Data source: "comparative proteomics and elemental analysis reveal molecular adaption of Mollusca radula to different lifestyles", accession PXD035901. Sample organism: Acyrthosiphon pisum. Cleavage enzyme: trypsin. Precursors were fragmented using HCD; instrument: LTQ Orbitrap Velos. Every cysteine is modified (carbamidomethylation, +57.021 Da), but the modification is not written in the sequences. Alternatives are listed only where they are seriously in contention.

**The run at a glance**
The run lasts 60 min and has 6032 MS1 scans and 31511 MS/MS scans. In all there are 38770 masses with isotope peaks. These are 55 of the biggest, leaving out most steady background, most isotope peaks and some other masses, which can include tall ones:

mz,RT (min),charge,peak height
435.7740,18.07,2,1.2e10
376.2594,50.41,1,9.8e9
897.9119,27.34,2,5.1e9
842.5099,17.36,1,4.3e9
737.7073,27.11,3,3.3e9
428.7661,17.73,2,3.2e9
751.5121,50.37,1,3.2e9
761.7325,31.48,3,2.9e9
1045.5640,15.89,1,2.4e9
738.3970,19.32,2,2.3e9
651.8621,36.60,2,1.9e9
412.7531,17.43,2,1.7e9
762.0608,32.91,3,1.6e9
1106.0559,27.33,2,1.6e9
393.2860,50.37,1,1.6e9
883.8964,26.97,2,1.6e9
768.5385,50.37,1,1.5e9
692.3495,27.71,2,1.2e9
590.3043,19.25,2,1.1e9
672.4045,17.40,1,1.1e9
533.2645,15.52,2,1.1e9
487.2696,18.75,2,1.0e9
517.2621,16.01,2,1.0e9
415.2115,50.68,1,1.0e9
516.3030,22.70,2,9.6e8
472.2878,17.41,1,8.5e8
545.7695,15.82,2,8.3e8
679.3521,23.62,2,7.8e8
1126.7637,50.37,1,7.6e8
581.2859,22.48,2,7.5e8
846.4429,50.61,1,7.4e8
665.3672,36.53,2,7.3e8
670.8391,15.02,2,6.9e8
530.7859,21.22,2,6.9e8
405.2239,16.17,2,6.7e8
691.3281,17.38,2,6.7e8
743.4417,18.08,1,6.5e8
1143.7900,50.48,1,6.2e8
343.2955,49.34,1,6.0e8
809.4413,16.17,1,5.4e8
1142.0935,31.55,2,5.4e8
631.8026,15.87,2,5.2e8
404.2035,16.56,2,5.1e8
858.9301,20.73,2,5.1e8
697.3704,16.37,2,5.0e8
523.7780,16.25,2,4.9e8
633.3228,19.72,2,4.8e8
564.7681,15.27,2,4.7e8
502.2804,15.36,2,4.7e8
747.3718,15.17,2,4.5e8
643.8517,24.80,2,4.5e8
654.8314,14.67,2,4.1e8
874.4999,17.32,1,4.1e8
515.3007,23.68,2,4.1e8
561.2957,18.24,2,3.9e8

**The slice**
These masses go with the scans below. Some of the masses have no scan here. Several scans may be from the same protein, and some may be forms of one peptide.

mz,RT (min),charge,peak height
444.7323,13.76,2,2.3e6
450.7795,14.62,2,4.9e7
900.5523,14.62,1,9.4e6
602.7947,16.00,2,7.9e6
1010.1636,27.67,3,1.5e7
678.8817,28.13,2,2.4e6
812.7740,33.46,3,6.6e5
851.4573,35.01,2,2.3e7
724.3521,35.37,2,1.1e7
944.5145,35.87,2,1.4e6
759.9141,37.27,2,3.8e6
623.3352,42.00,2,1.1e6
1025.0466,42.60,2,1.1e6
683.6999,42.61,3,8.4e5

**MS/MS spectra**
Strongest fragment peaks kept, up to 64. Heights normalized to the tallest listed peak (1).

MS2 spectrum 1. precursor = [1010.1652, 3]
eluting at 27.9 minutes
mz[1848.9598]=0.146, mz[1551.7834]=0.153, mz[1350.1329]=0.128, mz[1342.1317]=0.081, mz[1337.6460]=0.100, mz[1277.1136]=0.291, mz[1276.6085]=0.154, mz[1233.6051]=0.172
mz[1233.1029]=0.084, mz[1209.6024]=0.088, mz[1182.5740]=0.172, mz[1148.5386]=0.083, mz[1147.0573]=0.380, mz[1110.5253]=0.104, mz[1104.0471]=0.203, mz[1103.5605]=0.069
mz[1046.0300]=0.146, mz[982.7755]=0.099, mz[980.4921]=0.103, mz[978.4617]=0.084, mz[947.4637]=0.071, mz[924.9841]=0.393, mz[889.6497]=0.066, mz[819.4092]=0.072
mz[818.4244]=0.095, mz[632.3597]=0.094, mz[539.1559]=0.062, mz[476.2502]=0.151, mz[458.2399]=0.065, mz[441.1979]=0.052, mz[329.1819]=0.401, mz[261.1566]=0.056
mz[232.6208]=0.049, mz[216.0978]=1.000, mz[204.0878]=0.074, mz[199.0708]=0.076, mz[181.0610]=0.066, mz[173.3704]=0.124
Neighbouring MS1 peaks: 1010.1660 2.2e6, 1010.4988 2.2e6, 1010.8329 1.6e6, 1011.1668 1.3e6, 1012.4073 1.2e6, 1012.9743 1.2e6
Fragment matches: 199.0708 = b2-NH3, 216.0978 = b2, 329.1819 = b3, 458.2399 = b4-H2O, 476.2502 = b4, 1110.5253 = y9, 1209.6024 = y10, 1233.6051 = y22^2, 1277.1136 = y23^2, 1337.6460 = y11, 1342.1317 = y24-NH3^2, 1551.7834 = y13
Best match: SQIFSTAADNQNTVTIQVFEGERPM(ox)TK
Confidence: 90%

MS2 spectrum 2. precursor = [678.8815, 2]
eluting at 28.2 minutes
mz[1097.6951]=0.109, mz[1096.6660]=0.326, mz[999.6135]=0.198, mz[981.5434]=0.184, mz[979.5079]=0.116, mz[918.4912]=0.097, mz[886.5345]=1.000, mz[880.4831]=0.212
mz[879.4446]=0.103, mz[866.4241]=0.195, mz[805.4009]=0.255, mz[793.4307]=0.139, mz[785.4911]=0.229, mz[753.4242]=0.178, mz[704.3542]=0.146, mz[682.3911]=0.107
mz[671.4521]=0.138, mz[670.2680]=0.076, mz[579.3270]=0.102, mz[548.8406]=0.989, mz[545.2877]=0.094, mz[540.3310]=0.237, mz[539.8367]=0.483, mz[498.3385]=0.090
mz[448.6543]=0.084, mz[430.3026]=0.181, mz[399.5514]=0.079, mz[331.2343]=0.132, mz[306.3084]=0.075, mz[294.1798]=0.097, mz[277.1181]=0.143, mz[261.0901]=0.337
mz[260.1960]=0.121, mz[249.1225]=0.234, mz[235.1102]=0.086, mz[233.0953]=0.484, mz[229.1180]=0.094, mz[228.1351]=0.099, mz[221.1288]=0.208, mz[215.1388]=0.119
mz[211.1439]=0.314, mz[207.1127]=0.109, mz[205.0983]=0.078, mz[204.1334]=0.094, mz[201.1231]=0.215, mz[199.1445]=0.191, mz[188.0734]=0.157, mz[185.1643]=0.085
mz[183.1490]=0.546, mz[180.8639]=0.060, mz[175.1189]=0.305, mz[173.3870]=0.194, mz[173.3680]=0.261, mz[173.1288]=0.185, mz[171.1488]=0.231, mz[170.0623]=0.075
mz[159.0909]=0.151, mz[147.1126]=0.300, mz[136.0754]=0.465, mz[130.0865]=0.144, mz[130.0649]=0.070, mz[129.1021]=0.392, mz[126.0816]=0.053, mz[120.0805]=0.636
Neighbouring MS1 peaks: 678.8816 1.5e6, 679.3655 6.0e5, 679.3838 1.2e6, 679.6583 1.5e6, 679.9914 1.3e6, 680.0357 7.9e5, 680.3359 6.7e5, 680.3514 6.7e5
Fragment matches: 129.1021 = y1-H2O, 130.0865 = y1-NH3, 147.1126 = y1, 233.0953 = a2, 260.1960 = y2, 261.0901 = b2, 331.2343 = y3, 430.3026 = y4, 539.8367 = y10-H2O^2, 540.3310 = y10-NH3^2, 548.8406 = y10^2, 671.4521 = y6, 785.4911 = y7, 886.5345 = y8, 999.6135 = y9, 1096.6660 = y10
Best match: MEPITNLQVAIK
Confidence: 99%

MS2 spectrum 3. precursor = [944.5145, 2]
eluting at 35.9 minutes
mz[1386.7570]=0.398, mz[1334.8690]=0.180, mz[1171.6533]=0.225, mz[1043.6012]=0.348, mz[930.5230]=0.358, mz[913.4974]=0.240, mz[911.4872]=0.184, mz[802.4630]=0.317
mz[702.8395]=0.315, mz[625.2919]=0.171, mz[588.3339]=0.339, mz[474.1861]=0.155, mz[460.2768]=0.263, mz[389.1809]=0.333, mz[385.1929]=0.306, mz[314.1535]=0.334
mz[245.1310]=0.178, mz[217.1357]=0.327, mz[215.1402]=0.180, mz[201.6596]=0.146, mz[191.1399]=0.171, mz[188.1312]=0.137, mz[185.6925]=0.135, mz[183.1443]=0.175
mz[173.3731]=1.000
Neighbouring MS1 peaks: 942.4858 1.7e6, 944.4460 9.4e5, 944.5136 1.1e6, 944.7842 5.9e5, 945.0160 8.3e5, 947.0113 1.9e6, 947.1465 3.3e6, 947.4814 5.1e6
Fragment matches: 215.1402 = internal TI, 217.1357 = a2, 245.1310 = b2, 314.1535 = b3-H2O, 385.1929 = b4-H2O, 460.2768 = y4, 588.3339 = y5, 802.4630 = y7, 913.4974 = y8-NH3, 930.5230 = y8, 1043.6012 = y9, 1171.6533 = y10, 1386.7570 = y12
Best match: MLSAVSQQIQTIQEALK
Confidence: 99%

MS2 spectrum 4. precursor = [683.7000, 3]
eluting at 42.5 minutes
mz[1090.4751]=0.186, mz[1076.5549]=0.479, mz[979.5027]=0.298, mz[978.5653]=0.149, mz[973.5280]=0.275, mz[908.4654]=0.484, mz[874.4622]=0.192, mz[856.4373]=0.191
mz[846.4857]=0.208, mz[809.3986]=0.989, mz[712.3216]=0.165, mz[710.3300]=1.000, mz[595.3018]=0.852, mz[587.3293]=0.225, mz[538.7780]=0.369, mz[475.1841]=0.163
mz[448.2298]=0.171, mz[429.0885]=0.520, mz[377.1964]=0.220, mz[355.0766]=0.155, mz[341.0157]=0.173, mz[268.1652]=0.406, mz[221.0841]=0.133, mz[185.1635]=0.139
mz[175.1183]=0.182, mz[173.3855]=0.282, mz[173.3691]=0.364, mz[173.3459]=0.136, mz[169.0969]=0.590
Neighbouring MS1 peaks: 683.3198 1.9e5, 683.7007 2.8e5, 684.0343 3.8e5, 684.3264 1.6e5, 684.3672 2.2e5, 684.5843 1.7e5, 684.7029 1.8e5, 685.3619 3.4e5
Fragment matches: 169.0969 = internal PA, 175.1183 = y1, 185.1635 = a2, 268.1652 = internal VPA, 377.1964 = y3, 448.2298 = y4, 538.7780 = y10^2, 595.3018 = y5, 710.3300 = y6, 809.3986 = y7, 874.4622 = b8, 908.4654 = y8, 973.5280 = b9, 979.5027 = y9, 1076.5549 = y10
Best match: VILQDFTGVPAVVDFAAMR
Confidence: 99%

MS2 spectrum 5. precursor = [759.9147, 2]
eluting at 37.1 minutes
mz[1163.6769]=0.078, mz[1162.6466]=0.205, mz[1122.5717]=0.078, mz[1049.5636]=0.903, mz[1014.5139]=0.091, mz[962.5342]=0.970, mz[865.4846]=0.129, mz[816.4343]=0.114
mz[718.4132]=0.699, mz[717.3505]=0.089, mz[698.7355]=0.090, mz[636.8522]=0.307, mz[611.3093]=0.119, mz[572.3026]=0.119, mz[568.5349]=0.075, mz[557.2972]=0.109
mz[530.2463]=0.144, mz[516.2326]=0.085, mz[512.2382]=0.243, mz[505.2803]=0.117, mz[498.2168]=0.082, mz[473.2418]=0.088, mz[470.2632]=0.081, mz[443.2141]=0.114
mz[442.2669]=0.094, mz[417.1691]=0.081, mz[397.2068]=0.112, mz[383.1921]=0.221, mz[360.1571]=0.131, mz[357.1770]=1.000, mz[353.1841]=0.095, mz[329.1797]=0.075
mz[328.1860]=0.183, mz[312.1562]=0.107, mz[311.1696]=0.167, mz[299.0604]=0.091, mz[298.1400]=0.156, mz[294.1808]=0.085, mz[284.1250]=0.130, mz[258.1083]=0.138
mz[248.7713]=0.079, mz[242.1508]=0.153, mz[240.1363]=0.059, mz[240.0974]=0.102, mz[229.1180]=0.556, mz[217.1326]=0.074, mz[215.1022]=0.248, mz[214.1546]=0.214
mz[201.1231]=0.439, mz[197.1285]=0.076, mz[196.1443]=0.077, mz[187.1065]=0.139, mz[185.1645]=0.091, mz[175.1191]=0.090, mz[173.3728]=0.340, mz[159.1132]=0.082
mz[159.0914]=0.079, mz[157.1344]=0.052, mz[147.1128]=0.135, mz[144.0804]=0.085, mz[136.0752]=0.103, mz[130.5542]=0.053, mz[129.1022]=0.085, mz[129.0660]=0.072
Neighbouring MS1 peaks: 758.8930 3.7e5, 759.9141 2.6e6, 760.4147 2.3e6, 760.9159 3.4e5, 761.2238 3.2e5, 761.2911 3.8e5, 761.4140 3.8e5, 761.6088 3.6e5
Fragment matches: 129.1022 = y1-H2O, 147.1128 = y1, 201.1231 = a2, 214.1546 = internal QI-CO, 229.1180 = b2, 240.0974 = internal EQ-H2O, 242.1508 = internal QI, 258.1083 = internal EQ, 328.1860 = internal DLV, 329.1797 = a3, 357.1770 = b3, 360.1571 = internal PFD, 442.2669 = a4, 470.2632 = b4, 473.2418 = internal PFDL, 557.2972 = b5, 636.8522 = y11-H2O^2, 718.4132 = y6, 865.4846 = y7, 962.5342 = y8, 1049.5636 = y9, 1162.6466 = y10
Best match: VEQISPFPFDLVK
Confidence: 99%

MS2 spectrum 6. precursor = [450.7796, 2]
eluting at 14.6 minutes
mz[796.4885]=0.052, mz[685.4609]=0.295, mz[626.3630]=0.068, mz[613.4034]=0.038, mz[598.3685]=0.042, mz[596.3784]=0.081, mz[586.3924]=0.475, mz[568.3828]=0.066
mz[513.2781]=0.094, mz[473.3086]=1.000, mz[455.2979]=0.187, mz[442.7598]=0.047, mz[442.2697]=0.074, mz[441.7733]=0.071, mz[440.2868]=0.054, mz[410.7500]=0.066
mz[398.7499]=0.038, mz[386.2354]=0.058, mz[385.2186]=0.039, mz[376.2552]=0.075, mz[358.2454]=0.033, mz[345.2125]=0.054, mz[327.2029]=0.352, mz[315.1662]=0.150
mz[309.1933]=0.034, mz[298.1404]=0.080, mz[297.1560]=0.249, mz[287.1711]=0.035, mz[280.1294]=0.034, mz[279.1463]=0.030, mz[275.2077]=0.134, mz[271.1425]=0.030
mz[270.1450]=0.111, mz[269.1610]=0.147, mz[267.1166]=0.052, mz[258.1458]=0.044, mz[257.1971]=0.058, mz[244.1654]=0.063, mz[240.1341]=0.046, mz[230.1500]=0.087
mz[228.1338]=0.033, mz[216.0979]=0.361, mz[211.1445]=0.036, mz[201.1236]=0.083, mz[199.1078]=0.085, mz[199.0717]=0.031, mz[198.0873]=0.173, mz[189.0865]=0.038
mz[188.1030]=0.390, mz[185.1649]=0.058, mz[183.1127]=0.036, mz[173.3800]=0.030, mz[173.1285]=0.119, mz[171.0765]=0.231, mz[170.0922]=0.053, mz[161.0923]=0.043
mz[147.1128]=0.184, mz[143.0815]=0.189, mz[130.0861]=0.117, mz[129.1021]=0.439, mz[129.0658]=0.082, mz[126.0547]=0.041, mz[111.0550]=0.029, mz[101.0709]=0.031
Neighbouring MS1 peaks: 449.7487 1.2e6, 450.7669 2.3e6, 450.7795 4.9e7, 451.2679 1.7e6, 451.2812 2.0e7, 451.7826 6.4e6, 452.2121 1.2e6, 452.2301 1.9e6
Fragment matches: 129.1021 = y1-H2O, 130.0861 = y1-NH3, 147.1128 = y1, 173.1285 = internal TV-CO, 183.1127 = internal TV-H2O, 188.1030 = a2, 198.0873 = b2-H2O, 199.0717 = b2-NH3, 199.1078 = internal PT, 201.1236 = internal TV, 211.1445 = internal IP, 216.0979 = b2, 230.1500 = internal TK, 257.1971 = y2-H2O, 275.2077 = y2, 287.1711 = a3, 297.1560 = b3-H2O, 298.1404 = b3-NH3, 309.1933 = internal PTK-H2O, 315.1662 = b3, 327.2029 = internal PTK, 358.2454 = y3-H2O, 376.2552 = y3, 440.2868 = internal IPTK, 441.7733 = parent-H2O^2, 442.2697 = parent-NH3^2, 455.2979 = y4-H2O, 473.3086 = y4, 568.3828 = y5-H2O, 586.3924 = y5, 685.4609 = y6
Best match: NTVIPTKK
Confidence: 99%

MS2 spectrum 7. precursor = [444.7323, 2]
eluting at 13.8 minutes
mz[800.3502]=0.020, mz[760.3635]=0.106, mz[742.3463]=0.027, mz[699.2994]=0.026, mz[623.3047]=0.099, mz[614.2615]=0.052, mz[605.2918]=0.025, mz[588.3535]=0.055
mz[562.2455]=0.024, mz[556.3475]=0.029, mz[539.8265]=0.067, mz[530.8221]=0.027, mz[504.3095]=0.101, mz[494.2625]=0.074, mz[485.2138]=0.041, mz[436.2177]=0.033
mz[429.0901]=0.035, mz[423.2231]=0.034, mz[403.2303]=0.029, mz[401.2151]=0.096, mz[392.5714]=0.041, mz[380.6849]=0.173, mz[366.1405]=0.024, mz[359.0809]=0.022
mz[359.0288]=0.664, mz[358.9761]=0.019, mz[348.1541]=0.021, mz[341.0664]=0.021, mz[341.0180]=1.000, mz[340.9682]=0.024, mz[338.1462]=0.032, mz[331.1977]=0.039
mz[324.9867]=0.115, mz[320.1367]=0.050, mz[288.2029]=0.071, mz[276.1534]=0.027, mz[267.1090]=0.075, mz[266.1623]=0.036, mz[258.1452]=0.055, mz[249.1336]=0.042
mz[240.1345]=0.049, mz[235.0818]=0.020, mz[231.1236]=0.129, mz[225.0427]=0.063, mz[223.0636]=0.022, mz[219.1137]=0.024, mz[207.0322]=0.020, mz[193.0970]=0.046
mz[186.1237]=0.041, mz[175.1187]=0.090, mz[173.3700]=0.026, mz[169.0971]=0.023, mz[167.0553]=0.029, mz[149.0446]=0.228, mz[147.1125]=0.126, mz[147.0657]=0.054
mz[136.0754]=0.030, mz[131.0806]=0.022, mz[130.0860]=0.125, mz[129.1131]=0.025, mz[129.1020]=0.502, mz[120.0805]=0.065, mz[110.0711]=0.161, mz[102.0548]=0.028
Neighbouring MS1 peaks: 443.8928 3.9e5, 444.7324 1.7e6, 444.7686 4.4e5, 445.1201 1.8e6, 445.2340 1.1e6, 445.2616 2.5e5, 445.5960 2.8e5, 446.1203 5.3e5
Fragment matches: 102.0548 = imm. E, 110.0711 = imm. H, 120.0805 = imm. F, 129.1020 = y1-H2O, 130.0860 = y1-NH3, 147.1125 = y1, 249.1336 = b2-NH3, 258.1452 = y2-H2O, 266.1623 = b2, 276.1534 = y2, 320.1367 = internal HEA-H2O, 338.1462 = internal HEA, 348.1541 = internal EAF, 380.6849 = y6^2, 423.2231 = y3, 436.2177 = parent-NH3^2, 485.2138 = internal HEAF, 494.2625 = y4, 605.2918 = y5-H2O, 623.3047 = y5, 742.3463 = b6, 760.3635 = y6
Best match: KHEAFEK
Confidence: 99%

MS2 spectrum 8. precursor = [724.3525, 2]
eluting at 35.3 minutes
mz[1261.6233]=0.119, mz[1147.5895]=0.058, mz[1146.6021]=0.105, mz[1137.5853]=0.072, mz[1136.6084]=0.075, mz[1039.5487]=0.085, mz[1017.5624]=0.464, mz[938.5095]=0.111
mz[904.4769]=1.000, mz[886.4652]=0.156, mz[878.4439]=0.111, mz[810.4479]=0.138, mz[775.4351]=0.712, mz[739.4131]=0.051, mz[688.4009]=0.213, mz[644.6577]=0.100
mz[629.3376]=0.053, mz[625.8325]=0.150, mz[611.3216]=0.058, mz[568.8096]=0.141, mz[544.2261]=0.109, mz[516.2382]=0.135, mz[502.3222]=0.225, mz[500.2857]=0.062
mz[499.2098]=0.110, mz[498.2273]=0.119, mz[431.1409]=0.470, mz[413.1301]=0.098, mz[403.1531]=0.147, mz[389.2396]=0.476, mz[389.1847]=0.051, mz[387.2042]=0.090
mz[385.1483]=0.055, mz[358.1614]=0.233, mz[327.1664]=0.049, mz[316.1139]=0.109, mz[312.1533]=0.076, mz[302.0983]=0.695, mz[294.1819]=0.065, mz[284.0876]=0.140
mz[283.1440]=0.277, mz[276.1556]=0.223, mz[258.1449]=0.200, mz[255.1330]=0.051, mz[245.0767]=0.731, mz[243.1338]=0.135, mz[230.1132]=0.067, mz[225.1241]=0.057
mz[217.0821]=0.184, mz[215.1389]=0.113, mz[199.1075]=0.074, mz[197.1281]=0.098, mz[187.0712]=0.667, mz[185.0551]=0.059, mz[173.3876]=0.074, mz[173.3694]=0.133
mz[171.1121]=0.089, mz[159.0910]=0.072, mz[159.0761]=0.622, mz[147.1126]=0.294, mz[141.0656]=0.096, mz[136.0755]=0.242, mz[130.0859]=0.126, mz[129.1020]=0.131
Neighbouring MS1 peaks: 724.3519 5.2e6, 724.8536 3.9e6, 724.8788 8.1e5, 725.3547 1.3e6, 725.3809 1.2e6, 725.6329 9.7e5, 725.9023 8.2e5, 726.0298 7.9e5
Fragment matches: 129.1020 = y1-H2O, 130.0859 = y1-NH3, 147.1126 = y1, 159.0761 = a2, 159.0910 = imm. W, 187.0712 = b2, 215.1389 = internal EL-CO, 217.0821 = internal ES, 225.1241 = internal EL-H2O, 243.1338 = internal EL, 245.0767 = internal DE, 258.1449 = y2-H2O, 276.1556 = y2, 284.0876 = b3-H2O, 302.0983 = b3, 316.1139 = internal ADE, 358.1614 = internal DEL, 387.2042 = internal SWI, 389.2396 = y3, 413.1301 = b4-H2O, 431.1409 = b4, 500.2857 = internal SWIL, 502.3222 = y4, 544.2261 = b5, 688.4009 = y5, 775.4351 = y6, 886.4652 = y7-H2O, 904.4769 = y7, 1017.5624 = y8, 1146.6021 = y9, 1261.6233 = y10
Best match: DADELESWILEK
Confidence: 99%

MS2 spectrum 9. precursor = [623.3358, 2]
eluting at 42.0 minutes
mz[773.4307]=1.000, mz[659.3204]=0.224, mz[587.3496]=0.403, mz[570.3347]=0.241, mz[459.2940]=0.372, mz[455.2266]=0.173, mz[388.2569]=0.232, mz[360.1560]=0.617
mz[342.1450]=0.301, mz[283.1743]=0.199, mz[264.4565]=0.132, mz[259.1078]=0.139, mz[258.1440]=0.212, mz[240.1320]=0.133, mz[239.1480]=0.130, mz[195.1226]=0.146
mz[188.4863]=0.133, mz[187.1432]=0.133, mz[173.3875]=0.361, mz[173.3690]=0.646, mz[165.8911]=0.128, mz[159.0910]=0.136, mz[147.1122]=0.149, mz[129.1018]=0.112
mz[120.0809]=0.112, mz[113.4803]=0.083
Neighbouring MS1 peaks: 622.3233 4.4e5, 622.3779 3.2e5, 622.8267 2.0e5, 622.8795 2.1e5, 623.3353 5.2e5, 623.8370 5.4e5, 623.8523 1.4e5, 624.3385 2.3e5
Fragment matches: nothing assigned
Best match: no confident match

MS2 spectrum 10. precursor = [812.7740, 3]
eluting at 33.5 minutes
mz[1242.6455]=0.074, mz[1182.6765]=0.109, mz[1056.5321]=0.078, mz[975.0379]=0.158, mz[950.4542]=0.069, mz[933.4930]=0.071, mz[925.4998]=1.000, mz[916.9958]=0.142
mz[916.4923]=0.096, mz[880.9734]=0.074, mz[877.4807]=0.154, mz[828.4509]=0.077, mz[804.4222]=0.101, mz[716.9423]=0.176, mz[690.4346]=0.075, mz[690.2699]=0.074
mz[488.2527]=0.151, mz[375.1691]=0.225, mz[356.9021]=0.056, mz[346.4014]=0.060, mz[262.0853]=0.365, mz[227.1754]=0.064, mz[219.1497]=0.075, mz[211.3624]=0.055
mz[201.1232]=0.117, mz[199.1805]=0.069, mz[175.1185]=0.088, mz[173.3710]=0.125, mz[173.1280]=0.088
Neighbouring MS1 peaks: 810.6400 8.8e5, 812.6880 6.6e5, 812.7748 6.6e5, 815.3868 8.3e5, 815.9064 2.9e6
Fragment matches: 175.1185 = y1, 199.1805 = internal LI-CO, 227.1754 = internal LI, 262.0853 = b2, 375.1691 = b3, 488.2527 = b4, 828.4509 = y15^2, 916.4923 = y17-H2O^2, 916.9958 = y17-H2O^2 13C, 925.4998 = y17^2, 975.0379 = y18^2, 1242.6455 = y10
Best match: NM(ox)LIVPPGSGIVHQVNLEYLAR
Confidence: 90%

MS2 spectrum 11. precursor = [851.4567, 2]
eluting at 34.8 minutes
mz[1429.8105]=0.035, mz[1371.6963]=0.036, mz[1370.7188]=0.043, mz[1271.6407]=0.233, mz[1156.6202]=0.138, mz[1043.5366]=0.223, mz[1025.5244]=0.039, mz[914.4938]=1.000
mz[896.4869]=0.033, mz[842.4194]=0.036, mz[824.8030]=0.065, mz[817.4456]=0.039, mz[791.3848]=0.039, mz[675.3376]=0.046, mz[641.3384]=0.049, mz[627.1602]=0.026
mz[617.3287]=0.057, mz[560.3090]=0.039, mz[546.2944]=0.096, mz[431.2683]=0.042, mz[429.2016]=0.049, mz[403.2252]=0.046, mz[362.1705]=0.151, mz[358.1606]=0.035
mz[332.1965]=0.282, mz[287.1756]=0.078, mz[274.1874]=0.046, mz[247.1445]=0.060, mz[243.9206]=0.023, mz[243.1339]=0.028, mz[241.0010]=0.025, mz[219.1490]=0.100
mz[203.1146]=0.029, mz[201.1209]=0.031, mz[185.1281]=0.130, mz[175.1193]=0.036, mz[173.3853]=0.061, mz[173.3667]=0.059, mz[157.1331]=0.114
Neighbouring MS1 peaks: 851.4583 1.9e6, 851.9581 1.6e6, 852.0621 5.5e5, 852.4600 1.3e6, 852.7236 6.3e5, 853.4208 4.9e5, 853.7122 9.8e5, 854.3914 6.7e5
Fragment matches: 175.1193 = y1, 219.1490 = internal VF-CO, 243.1339 = internal LE, 247.1445 = internal VF, 274.1874 = y2, 358.1606 = internal DLE, 403.2252 = y3, 431.2683 = b4, 546.2944 = b5, 617.3287 = y5, 817.4456 = y7, 896.4869 = y8-H2O, 914.4938 = y8, 1025.5244 = y9-H2O, 1043.5366 = y9, 1156.6202 = y10, 1271.6407 = y11
Best match: AVFIDLEPTVVDEVR
Confidence: 99%

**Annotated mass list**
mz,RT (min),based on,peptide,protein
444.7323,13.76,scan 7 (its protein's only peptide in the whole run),KHEAFEK,"Spectrin beta chain, non-erythrocytic 5 (A0A8R2NQH1) (rests on one peptide)"
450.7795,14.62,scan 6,NTVIPTKK,Endoplasmic reticulum chaperone BIP (A0A8R2B721)
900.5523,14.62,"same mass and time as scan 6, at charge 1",NTVIPTKK,Endoplasmic reticulum chaperone BIP (A0A8R2B721)
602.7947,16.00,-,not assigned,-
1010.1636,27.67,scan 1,SQIFSTAADNQNTVTIQVFEGERPM(ox)TK,Endoplasmic reticulum chaperone BIP (A0A8R2B721)
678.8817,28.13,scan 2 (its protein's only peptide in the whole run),MEPITNLQVAIK,AP complex subunit beta (A0A8R2FAC0) (rests on one peptide)
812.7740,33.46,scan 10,NM(ox)LIVPPGSGIVHQVNLEYLAR,Cytoplasmic aconitate hydratase (A0A8R1W5Y6)
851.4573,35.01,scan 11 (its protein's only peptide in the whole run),AVFIDLEPTVVDEVR,Tubulin alpha chain (A0A8R1W0K5) (rests on one peptide)
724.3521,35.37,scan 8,DADELESWILEK,Spectrin alpha chain (A0A8R2D6M1)
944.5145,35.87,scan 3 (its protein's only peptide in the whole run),MLSAVSQQIQTIQEALK,"Dynein heavy chain, cytoplasmic (A0A8R2F9F9) (rests on one peptide)"
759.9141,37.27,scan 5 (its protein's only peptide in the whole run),VEQISPFPFDLVK,2-oxoglutarate dehydrogenase complex component E1 (A0A8R2JQG4) (rests on one peptide)
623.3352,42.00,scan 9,not assigned,-
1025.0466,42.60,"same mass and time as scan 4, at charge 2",VILQDFTGVPAVVDFAAMR,Cytoplasmic aconitate hydratase (A0A8R1W5Y6)
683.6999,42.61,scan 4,VILQDFTGVPAVVDFAAMR,Cytoplasmic aconitate hydratase (A0A8R1W5Y6)

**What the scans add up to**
- Scans 1 and 6: 2 peptides of Endoplasmic reticulum chaperone BIP (A0A8R2B721). These scans cover residues 445-479 of its 659 residues.
- Scans 4 and 10: 2 peptides of Cytoplasmic aconitate hydratase (A0A8R1W5Y6). These scans cover residues 84-102 and 167-188 of its 890 residues.